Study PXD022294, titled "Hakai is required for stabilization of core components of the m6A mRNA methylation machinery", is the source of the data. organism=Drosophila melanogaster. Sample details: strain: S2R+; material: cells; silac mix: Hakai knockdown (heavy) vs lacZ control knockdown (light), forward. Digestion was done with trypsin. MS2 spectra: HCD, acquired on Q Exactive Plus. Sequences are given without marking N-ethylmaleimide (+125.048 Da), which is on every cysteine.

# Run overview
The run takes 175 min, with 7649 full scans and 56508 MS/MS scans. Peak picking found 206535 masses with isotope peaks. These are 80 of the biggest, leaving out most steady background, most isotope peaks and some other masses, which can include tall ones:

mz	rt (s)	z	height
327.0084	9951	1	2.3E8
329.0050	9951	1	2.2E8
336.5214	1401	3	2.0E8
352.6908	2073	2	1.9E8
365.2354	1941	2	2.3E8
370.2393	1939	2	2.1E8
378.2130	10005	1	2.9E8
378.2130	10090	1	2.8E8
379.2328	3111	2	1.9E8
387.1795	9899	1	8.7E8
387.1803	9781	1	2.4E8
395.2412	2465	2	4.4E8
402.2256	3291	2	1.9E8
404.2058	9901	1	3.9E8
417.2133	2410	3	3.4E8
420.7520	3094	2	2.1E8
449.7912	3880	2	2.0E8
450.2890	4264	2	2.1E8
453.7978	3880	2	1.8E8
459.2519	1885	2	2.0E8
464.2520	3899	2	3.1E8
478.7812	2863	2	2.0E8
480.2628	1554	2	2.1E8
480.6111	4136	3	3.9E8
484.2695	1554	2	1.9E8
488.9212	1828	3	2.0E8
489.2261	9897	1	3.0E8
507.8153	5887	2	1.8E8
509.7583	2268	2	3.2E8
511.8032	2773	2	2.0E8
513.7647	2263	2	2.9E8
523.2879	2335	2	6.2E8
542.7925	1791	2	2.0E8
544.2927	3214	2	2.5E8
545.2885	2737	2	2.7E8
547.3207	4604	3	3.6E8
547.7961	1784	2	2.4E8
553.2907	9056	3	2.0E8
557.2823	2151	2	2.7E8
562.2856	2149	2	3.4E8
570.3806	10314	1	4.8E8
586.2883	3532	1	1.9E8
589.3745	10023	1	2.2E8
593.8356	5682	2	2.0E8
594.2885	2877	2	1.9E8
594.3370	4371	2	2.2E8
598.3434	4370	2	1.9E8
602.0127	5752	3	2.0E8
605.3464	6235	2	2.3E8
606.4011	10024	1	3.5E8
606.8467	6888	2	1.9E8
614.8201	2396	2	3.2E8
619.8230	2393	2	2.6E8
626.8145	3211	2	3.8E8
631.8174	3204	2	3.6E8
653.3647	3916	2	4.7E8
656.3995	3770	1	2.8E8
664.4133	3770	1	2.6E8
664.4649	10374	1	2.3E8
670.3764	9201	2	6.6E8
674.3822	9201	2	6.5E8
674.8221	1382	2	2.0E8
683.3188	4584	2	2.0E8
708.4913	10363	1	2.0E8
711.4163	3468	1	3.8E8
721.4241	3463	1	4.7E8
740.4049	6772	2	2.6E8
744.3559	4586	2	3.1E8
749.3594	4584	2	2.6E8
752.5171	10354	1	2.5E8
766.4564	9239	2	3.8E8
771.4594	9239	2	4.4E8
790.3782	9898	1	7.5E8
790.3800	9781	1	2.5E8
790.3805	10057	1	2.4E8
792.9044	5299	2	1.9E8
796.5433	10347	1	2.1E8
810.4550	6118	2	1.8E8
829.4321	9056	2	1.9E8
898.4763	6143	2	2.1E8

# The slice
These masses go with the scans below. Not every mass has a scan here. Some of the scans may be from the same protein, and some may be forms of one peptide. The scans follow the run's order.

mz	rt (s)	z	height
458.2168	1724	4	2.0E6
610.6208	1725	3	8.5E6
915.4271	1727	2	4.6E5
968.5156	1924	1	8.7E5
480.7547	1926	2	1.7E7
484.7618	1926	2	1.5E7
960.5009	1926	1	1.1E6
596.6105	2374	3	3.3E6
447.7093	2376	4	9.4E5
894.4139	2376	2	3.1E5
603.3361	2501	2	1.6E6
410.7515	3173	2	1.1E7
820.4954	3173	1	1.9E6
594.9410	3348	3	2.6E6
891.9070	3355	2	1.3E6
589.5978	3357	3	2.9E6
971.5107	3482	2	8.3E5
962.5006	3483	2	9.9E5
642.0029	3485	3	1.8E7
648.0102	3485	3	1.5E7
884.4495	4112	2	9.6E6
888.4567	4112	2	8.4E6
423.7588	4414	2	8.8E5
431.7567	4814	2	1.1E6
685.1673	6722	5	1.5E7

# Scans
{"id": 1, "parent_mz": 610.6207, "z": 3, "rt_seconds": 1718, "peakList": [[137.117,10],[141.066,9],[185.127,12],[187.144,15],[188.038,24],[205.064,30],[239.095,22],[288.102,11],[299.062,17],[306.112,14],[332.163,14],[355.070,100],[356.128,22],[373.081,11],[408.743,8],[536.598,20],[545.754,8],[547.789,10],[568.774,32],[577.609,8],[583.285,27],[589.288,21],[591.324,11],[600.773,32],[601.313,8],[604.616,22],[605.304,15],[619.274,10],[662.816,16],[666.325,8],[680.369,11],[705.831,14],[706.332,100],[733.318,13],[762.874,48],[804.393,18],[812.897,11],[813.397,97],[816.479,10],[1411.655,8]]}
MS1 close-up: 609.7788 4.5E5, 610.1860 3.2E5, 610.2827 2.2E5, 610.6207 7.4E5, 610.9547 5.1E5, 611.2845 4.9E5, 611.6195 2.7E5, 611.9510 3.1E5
Peptide candidates: {"GM[+15.9949]TISDDYDK[+8.0142]TEK[+8.0142]ER[+10.0083]": "99%"}
Source protein: Eukaryotic translation initiation factor 5 (eIF5, Q9VXK6)
Assignments: y1 185.127; y5 680.369; y6 816.479; y6++ 408.743; y8++ 547.789; y9++ 605.304; y10++ 662.816; y11 1411.655; y11++ 706.332; y12++ 762.874; y13++ 813.397; b2 205.064; b3 306.112; y13-H2O++ 804.393; b2-CH4SO 141.066; b3-H2O 288.102; p-CH4SO+++ 589.288; p-H2O+++ 604.616

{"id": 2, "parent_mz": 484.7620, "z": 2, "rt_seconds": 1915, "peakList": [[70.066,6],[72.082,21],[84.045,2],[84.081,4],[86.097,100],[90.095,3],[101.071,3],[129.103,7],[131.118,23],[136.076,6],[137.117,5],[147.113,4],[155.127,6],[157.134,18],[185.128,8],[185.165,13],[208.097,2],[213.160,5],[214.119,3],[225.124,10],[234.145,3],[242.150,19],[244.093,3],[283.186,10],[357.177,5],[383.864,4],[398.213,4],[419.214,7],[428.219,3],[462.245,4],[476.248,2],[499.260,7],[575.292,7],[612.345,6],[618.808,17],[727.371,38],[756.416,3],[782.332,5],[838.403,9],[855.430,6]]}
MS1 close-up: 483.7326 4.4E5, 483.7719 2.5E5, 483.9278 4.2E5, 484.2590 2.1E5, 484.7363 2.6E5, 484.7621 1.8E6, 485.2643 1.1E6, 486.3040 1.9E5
Peptide candidates: {"LQDLTDGAK[+8.0142]": "99%"}
Source protein: Eukaryotic translation initiation factor 5 (eIF5, Q9VXK6)
Assignments: y1 155.127; y3 283.186; y4 398.213; y5 499.260; y6 612.345; y7 727.371; y8 855.430; y8++ 428.219; b2 242.150; b3 357.177; y1-H2O 137.117; y8-NH3 838.403; y8-H2O++ 419.214; b2-NH3 225.124; p-NH3++ 476.248; int(QD) 244.093; Imm-Q-NH3 84.045; Imm-L/I 86.097; Imm-Q 101.071

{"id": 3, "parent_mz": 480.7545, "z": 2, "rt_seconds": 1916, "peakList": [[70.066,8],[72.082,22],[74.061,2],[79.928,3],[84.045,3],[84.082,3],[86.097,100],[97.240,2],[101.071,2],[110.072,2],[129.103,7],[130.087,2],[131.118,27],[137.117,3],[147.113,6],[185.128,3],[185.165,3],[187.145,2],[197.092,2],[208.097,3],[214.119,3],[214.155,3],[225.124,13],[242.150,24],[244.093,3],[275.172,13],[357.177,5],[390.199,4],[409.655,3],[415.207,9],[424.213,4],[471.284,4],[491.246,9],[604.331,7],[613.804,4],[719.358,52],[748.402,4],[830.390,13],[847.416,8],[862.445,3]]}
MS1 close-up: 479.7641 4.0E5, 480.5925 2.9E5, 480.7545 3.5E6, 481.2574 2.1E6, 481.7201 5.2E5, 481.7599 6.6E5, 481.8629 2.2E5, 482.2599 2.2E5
Relative to scan 2, the neutral mass is about 8.01 Da lighter. Recurring here: that scan's b2 and b3. Moved by the same mass: that scan's y1 to 147.113, y3 to 275.172, y4 to 390.199, y5 to 491.246, y6 to 604.331.
Peptide candidates: {"LQDLTDGAK": "99%"}
Source protein: Eukaryotic translation initiation factor 5 (eIF5, Q9VXK6)
Assignments: y1 147.113; y3 275.172; y4 390.199; y5 491.246; y6 604.331; y7 719.358; y8 847.416; y8++ 424.213; b2 242.150; b3 357.177; y1-H2O 129.103; y1-NH3 130.087; y8-NH3 830.390; y8-H2O++ 415.207; b2-NH3 225.124; a2 214.155; int(QD) 244.093; Imm-T 74.061; Imm-Q-NH3 84.045; Imm-K-NH3 84.082; Imm-L/I 86.097; Imm-Q 101.071

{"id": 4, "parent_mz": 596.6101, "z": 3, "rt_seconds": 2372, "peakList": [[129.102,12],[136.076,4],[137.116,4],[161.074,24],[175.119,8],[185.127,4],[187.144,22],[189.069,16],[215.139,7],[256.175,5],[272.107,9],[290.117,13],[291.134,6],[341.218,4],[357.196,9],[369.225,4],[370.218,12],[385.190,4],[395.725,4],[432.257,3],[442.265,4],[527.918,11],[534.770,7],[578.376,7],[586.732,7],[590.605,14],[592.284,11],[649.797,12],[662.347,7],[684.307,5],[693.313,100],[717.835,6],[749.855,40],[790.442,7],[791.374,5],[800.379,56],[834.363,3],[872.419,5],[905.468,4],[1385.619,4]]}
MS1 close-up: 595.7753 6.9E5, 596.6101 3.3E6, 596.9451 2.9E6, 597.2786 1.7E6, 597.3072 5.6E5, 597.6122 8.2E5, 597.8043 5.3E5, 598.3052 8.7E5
Peptide candidates: {"GMTISDDYDKTEKER": "99%"}
Source protein: Eukaryotic translation initiation factor 5 (eIF5, Q9VXK6)
Assignments: y1 175.119; y3 432.257; y5 662.347; y6 790.442; y6++ 395.725; y7 905.468; y8++ 534.770; y9++ 592.284; y10++ 649.797; y11 1385.619; y11++ 693.313; y12++ 749.855; y13++ 800.379; b2 189.069; b3 290.117; y11-H2O++ 684.307; y13-H2O++ 791.374; b3-H2O 272.107; b4-H2O 385.190; a2 161.074; p-H2O+++ 590.605; int(TI-CO) 187.144; int(TI) 215.139; Imm-Y 136.076

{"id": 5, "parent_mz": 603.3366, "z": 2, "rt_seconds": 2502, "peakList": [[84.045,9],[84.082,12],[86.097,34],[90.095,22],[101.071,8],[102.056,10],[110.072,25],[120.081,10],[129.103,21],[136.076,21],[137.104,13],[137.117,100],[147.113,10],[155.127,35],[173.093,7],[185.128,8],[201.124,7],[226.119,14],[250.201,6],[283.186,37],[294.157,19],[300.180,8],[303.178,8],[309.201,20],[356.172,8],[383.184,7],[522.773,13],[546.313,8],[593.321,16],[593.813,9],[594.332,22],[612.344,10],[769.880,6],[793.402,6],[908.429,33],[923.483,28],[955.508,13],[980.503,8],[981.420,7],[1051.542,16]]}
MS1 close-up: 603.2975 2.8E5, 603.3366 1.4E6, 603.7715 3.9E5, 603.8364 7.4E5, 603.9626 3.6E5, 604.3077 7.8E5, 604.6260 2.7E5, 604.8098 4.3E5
Against scan 2, the neutral mass is about 237.15 Da heavier. Recurring here: scan 2's y1, y3 and y6.
Peptide candidates: {"AR[+10.0083]LQDLTDGAK[+8.0142]": "60%", "something else": "40%"}
Source protein: Eukaryotic translation initiation factor 5 (eIF5, Q9VXK6), if the peptide is right
Assignments: y1 155.127; y3 283.186; y6 612.344; b8 923.483; b9 980.503; b10 1051.542; y1-H2O 137.117; Imm-Q-NH3 84.045; Imm-L/I 86.097; Imm-Q 101.071

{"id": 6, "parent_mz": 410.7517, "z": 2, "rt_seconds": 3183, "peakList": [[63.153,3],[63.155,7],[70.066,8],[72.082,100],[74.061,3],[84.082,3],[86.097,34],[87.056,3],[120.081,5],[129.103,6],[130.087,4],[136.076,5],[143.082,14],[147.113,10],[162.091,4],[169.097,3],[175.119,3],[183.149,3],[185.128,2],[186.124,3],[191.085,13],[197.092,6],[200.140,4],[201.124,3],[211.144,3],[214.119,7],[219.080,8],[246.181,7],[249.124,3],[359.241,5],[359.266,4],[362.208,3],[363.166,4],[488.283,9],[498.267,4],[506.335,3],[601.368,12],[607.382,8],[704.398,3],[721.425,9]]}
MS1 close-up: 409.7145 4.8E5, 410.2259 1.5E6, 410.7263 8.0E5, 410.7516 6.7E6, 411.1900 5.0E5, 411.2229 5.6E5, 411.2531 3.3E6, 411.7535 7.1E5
Peptide candidates: {"VNTFIVK": "99%"}
Source protein: Eukaryotic translation initiation factor 5 (eIF5, Q9VXK6)
Assignments: y1 147.113; y2 246.181; y3 359.266; y4 506.335; y5 607.382; y6 721.425; b2 214.119; y1-H2O 129.103; y1-NH3 130.087; y6-NH3 704.398; b2-NH3 197.092; a2 186.124; int(TF) 249.124; int(TFI) 362.208; int(NTF) 363.166; Imm-V 72.082; Imm-T 74.061; Imm-K-NH3 84.082; Imm-L/I 86.097; Imm-N 87.056; Imm-F 120.081

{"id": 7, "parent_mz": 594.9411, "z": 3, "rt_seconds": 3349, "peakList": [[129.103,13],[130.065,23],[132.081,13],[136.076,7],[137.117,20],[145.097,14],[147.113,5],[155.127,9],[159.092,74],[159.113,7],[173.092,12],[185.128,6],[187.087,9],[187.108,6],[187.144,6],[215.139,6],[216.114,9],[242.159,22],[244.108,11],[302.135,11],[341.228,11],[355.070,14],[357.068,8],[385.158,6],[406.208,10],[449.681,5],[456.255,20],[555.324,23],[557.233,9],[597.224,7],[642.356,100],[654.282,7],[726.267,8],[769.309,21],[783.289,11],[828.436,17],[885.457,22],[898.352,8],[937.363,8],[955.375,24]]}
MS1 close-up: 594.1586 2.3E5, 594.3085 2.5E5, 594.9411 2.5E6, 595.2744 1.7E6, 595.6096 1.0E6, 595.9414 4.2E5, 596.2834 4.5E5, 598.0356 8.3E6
Peptide candidates: {"TAK[+8.0142]DDDDEGWSVDVSK[+8.0142]": "99%"}
Source protein: Eukaryotic translation initiation factor 5 (eIF5, Q9VXK6)
Assignments: y1 155.127; y2 242.159; y3 341.228; y4 456.255; y5 555.324; y6 642.356; y7 828.436; y8 885.457; b2 173.092; b6 654.282; b7 769.309; b7++ 385.158; b8 898.352; b8++ 449.681; b9 955.375; y1-H2O 137.117; y7-NH3++ 406.208; b9-H2O 937.363; a2 145.097; int(SV-CO) 159.113; int(SV) 187.108; int(GW-CO) 216.114; int(GW) 244.108; int(SVD) 302.135; Imm-W 159.092

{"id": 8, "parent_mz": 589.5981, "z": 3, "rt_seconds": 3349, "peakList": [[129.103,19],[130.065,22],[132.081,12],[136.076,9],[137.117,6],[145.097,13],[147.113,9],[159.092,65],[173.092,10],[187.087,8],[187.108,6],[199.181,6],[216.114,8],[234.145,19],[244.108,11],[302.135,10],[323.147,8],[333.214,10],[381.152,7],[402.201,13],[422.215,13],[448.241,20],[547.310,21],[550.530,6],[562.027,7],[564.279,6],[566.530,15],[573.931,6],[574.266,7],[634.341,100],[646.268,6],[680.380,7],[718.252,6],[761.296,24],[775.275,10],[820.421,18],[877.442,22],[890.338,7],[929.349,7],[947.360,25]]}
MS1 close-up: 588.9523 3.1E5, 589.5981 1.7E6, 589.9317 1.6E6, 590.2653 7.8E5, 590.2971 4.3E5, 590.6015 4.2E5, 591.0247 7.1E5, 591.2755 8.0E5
Peptide candidates: {"TAKDDDDEGWSVDVSK": "99%"}
Source protein: Eukaryotic translation initiation factor 5 (eIF5, Q9VXK6)
Assignments: y1 147.113; y2 234.145; y3 333.214; y4 448.241; y5 547.310; y6 634.341; y7 820.421; y8 877.442; b2 173.092; b6 646.268; b7 761.296; b7++ 381.152; b8 890.338; b9 947.360; y1-H2O 129.103; y4-NH3++ 216.114; y7-NH3++ 402.201; b9-H2O 929.349; a2 145.097; int(SV) 187.108; int(GW) 244.108; int(SVD) 302.135; Imm-W 159.092

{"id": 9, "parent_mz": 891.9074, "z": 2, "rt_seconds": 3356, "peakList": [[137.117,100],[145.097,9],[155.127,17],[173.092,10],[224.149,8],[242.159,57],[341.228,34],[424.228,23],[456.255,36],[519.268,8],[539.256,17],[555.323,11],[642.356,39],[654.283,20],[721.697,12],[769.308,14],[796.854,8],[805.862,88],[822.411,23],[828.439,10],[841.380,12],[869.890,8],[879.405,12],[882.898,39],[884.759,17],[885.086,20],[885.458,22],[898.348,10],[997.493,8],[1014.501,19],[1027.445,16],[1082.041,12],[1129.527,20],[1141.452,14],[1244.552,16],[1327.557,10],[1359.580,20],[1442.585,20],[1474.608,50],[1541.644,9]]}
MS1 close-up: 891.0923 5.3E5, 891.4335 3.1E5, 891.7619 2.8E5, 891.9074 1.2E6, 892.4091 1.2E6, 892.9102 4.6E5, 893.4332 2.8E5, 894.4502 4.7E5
Same neutral mass as scan 7, at another charge and at about the same time. Shared peaks include scan 7's y1, y2, y3, y4, y5, y6, y7 and y8.
Peptide candidates: {"TAK[+8.0142]DDDDEGWSVDVSK[+8.0142]": "99%"}
Source protein: Eukaryotic translation initiation factor 5 (eIF5, Q9VXK6)
Assignments: y1 155.127; y2 242.159; y3 341.228; y4 456.255; y5 555.323; y6 642.356; y7 828.439; y8 885.458; y9 1014.501; y10 1129.527; y11 1244.552; y12 1359.580; y13 1474.608; y14++ 805.862; y15++ 841.380; b2 173.092; b4 424.228; b5 539.256; b6 654.283; b7 769.308; b8 898.348; b10 1141.452; b12 1327.557; b13 1442.585; b14 1541.644; y1-H2O 137.117; y2-H2O 224.149; y14-H2O++ 796.854; a2 145.097; p-H2O++ 882.898

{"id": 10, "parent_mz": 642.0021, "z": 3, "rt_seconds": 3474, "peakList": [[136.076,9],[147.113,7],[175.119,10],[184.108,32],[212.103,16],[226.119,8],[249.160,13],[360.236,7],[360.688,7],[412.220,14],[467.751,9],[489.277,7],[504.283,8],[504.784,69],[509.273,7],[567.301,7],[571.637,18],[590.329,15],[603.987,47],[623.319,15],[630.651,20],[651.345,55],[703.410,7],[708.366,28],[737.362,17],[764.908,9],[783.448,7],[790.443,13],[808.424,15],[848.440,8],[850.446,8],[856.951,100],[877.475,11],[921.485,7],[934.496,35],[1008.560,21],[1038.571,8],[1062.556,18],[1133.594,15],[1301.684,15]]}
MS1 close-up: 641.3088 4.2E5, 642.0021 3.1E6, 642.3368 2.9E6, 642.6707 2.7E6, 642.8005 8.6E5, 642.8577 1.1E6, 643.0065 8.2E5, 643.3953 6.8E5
Peptide candidates: {"NPPSLNPAAQGSSLTEGKR": "99%"}
Source protein: Eukaryotic translation initiation factor 5 (eIF5, Q9VXK6)
Assignments: y1 175.119; y3 360.236; y4 489.277; y5 590.329; y6 703.410; y7 790.443; y8 877.475; y9 934.496; y9++ 467.751; y10 1062.556; y11 1133.594; y11++ 567.301; y13 1301.684; y13++ 651.345; y14++ 708.366; y15++ 764.908; y16++ 808.424; y17++ 856.951; y17+++ 571.637; y18+++ 603.987; b2 212.103; b5 509.273; b6 623.319; y17-NH3++ 848.440; a2 184.108; int(PSLN) 412.220

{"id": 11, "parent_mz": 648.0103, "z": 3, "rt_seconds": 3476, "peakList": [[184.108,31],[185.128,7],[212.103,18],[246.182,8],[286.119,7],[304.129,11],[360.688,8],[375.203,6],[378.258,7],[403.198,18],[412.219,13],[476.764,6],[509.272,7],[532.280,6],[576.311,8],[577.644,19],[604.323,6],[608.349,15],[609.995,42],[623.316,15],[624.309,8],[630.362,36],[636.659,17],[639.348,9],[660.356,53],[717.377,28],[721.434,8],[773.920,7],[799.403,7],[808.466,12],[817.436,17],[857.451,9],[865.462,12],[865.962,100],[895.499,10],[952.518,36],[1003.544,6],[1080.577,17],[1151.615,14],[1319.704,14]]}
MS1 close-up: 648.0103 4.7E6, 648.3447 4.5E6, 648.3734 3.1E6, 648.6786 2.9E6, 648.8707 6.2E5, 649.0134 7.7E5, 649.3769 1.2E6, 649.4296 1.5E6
Against scan 10, this peptide measures about 18.02 Da heavier. The peaks in common include scan 10's b2, b5 and b6. Shifted by that mass: that scan's y3 to 378.258, y5 to 608.349, y6 to 721.434, y7 to 808.466, y8 to 895.499.
Peptide candidates: {"NPPSLNPAAQGSSLTEGK[+8.0142]R[+10.0083]": "99%"}
Source protein: Eukaryotic translation initiation factor 5 (eIF5, Q9VXK6)
Assignments: y1 185.128; y3 378.258; y5 608.349; y6 721.434; y7 808.466; y8 895.499; y9 952.518; y9++ 476.764; y10 1080.577; y11 1151.615; y11++ 576.311; y13 1319.704; y13++ 660.356; y14++ 717.377; y15++ 773.920; y16++ 817.436; y17++ 865.962; y17+++ 577.644; y18+++ 609.995; b2 212.103; b5 509.272; b6 623.316; y10-NH3++ 532.280; y17-NH3++ 857.451; a2 184.108; int(PSLN) 412.219

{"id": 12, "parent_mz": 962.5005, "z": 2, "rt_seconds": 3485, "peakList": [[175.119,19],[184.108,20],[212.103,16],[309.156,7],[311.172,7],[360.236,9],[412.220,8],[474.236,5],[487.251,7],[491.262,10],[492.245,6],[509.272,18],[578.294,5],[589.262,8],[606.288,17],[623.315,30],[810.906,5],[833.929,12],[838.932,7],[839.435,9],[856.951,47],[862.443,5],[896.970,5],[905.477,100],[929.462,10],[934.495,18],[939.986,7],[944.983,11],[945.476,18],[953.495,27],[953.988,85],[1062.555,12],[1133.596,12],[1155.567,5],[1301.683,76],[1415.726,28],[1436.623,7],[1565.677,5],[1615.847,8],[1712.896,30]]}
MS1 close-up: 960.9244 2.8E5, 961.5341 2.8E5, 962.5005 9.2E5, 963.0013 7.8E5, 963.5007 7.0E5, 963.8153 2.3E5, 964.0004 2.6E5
Same neutral mass as scan 10, in a different charge state and at about the same time. Recurring here: scan 10's b6, y1, y3, y9, y10, y11, y13 and y17++.
Peptide candidates: {"NPPSLNPAAQGSSLTEGKR": "99%"}
Source protein: Eukaryotic translation initiation factor 5 (eIF5, Q9VXK6)
Assignments: y1 175.119; y3 360.236; y9 934.495; y10 1062.555; y11 1133.596; y13 1301.683; y14 1415.726; y16 1615.847; y17 1712.896; y17++ 856.951; y18++ 905.477; b2 212.103; b3 309.156; b5 509.272; b6 623.315; b9 862.443; y18-NH3++ 896.970; b5-H2O 491.262; b5-NH3 492.245; b6-NH3 606.288; a2 184.108; p-H2O++ 953.495; p-NH3++ 953.988; int(PSLN) 412.220

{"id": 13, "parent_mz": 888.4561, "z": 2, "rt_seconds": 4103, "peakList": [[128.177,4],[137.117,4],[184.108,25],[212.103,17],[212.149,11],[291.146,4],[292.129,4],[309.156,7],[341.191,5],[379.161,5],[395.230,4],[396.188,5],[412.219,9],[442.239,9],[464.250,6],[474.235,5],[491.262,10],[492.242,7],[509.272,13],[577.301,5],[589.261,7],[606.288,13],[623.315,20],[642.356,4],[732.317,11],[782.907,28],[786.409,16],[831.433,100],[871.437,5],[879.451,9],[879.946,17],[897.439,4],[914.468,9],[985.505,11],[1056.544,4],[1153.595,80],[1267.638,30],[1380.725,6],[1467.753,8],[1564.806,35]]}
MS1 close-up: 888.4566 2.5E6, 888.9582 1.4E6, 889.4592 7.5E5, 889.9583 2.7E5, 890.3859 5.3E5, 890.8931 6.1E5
Relative to scan 10, this peptide measures about 148.09 Da lighter. Recurring here: that scan's b2, b5 and b6. Moved by the same mass: that scan's y3 to 212.149 (y2 here), y4 to 341.191 (y3 here), y5 to 442.239 (y4 here), y7 to 642.356 (y6 here), y9 to 786.409 (y8 here).
Peptide candidates: {"NPPSLNPAAQGSSLTEGK[+8.0142]": "99%"}
Source protein: Eukaryotic translation initiation factor 5 (eIF5, Q9VXK6)
Assignments: y2 212.149; y3 341.191; y4 442.239; y6 642.356; y8 786.409; y9 914.468; y10 985.505; y11 1056.544; y12 1153.595; y12++ 577.301; y13 1267.638; y14 1380.725; y15 1467.753; y16 1564.806; y16++ 782.907; y17++ 831.433; b2 212.103; b3 309.156; b4 396.188; b5 509.272; b6 623.315; y1-H2O 137.117; y9-NH3 897.439; b3-H2O 291.146; b3-NH3 292.129; b4-NH3 379.161; b5-H2O 491.262; b5-NH3 492.242; b6-NH3 606.288; a2 184.108; p-H2O++ 879.451; p-NH3++ 879.946; int(PPSL) 395.230; int(PSLN) 412.219

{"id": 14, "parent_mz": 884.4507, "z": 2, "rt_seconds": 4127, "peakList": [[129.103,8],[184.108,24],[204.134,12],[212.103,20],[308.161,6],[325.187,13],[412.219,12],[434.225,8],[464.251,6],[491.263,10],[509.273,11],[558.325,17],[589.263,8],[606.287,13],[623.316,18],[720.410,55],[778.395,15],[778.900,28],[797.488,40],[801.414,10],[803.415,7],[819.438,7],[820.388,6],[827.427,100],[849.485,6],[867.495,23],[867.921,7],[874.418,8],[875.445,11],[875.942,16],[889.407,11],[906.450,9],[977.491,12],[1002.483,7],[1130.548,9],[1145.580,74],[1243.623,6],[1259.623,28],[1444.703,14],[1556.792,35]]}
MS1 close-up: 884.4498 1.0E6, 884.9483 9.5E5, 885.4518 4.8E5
Against scan 13, this peptide measures about 8.01 Da lighter. The peaks in common include scan 13's b2, b5 and b6. Shifted by that mass: that scan's y2 to 204.134, y4 to 434.225, y8 to 778.395, y9 to 906.450, y10 to 977.491.
Peptide candidates: {"NPPSLNPAAQGSSLTEGK": "99%"}
Source protein: Eukaryotic translation initiation factor 5 (eIF5, Q9VXK6)
Assignments: y2 204.134; y4 434.225; y8 778.395; y9 906.450; y10 977.491; y12 1145.580; y13 1259.623; y16 1556.792; y16++ 778.900; y17++ 827.427; b2 212.103; b5 509.273; b6 623.316; y1-H2O 129.103; b5-H2O 491.263; b6-NH3 606.287; a2 184.108; p-H2O++ 875.445; p-NH3++ 875.942; int(LNP) 325.187; int(PSLN) 412.219

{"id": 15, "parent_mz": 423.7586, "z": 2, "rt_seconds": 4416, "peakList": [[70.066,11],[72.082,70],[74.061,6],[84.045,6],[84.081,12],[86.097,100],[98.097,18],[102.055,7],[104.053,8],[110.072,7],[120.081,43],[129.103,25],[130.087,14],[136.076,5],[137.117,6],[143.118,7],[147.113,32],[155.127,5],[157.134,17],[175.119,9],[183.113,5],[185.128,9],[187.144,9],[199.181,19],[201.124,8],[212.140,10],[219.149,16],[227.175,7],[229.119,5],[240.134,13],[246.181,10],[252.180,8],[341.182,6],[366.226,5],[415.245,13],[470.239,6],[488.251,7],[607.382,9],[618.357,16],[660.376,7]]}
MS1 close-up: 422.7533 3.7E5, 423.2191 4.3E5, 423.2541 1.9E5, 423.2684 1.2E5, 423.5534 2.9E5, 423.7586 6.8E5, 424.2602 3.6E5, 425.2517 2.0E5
Compared with scan 6, this peptide measures about 26.01 Da heavier. The peaks in common include that scan's y1, y2 and y5. Moved by the same mass: scan 6's b2 to 240.134.
Peptide candidates: {"[+26.0157]-VNTFIVK": "90%"}
Source protein: Eukaryotic translation initiation factor 5 (eIF5, Q9VXK6)
Assignments: y1 147.113; y2 246.181; y5 607.382; b2 240.134; b3 341.182; b4 488.251; y1-H2O 129.103; y1-NH3 130.087; b4-H2O 470.239; a1 98.097; a2 212.140; p-NH3++ 415.245; Imm-V 72.082; Imm-T 74.061; Imm-K-NH3 84.081; Imm-L/I 86.097; Imm-F 120.081

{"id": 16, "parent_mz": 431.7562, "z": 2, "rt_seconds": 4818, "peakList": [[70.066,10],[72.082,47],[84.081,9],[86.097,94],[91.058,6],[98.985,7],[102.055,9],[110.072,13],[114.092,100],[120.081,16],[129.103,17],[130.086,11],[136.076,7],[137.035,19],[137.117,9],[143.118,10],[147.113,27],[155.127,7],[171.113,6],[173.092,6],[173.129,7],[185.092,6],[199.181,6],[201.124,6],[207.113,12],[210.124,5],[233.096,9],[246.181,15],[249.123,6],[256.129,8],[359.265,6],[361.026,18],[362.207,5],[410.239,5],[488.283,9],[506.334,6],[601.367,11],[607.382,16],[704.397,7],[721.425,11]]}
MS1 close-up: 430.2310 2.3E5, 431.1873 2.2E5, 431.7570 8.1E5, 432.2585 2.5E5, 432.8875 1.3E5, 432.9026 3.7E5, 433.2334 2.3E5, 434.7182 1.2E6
Compared with scan 6, the neutral mass is about 42.01 Da heavier. The peaks in common include that scan's y1, y2, y3, y4, y5 and y6. Moved by the same mass: that scan's b2 to 256.129.
Peptide candidates: {"[+42.0106]-VNTFIVK": "85%", "something else": "15%"}
Source protein: Eukaryotic translation initiation factor 5 (eIF5, Q9VXK6)
Assignments: y1 147.113; y2 246.181; y3 359.265; y4 506.334; y5 607.382; y6 721.425; b2 256.129; y1-H2O 129.103; y1-NH3 130.086; y6-NH3 704.397; a1 114.092; int(TF) 249.123; int(TFI) 362.207; Imm-V 72.082; Imm-K-NH3 84.081; Imm-L/I 86.097; Imm-F 120.081

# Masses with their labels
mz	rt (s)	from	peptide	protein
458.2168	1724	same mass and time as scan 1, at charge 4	GM[+15.9949]TISDDYDK[+8.0142]TEK[+8.0142]ER[+10.0083]	eIF5
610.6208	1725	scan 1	GM[+15.9949]TISDDYDK[+8.0142]TEK[+8.0142]ER[+10.0083]	eIF5
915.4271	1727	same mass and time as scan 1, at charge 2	GM[+15.9949]TISDDYDK[+8.0142]TEK[+8.0142]ER[+10.0083]	eIF5
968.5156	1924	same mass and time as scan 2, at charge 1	LQDLTDGAK[+8.0142]	eIF5
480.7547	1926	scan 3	LQDLTDGAK	eIF5
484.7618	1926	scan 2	LQDLTDGAK[+8.0142]	eIF5
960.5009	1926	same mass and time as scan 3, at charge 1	LQDLTDGAK	eIF5
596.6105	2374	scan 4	GMTISDDYDKTEKER	eIF5
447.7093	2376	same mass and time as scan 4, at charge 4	GMTISDDYDKTEKER	eIF5
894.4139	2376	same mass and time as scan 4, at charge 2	GMTISDDYDKTEKER	eIF5
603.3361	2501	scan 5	AR[+10.0083]LQDLTDGAK[+8.0142] (uncertain)	eIF5, if the peptide is right
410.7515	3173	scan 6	VNTFIVK	eIF5
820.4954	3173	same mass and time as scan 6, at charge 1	VNTFIVK	eIF5
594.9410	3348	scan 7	TAK[+8.0142]DDDDEGWSVDVSK[+8.0142]	eIF5
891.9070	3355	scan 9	TAK[+8.0142]DDDDEGWSVDVSK[+8.0142]	eIF5
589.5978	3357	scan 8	TAKDDDDEGWSVDVSK	eIF5
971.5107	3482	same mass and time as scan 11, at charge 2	NPPSLNPAAQGSSLTEGK[+8.0142]R[+10.0083]	eIF5
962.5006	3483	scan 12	NPPSLNPAAQGSSLTEGKR	eIF5
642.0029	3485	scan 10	NPPSLNPAAQGSSLTEGKR	eIF5
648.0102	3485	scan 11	NPPSLNPAAQGSSLTEGK[+8.0142]R[+10.0083]	eIF5
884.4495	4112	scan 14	NPPSLNPAAQGSSLTEGK	eIF5
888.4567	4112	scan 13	NPPSLNPAAQGSSLTEGK[+8.0142]	eIF5
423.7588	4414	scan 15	[+26.0157]-VNTFIVK	eIF5
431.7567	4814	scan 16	[+42.0106]-VNTFIVK	eIF5
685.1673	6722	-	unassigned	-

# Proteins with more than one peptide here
- Scans 1, 2, 3, 4, 6, 7, 8, 9, 10, 11, 12, 13, 14, 15 and 16: 6 peptides of Eukaryotic translation initiation factor 5 (eIF5, Q9VXK6). These scans cover residues 138-163, 215-230 and 237-260 of its 464 residues. Scan 5 may belong here too.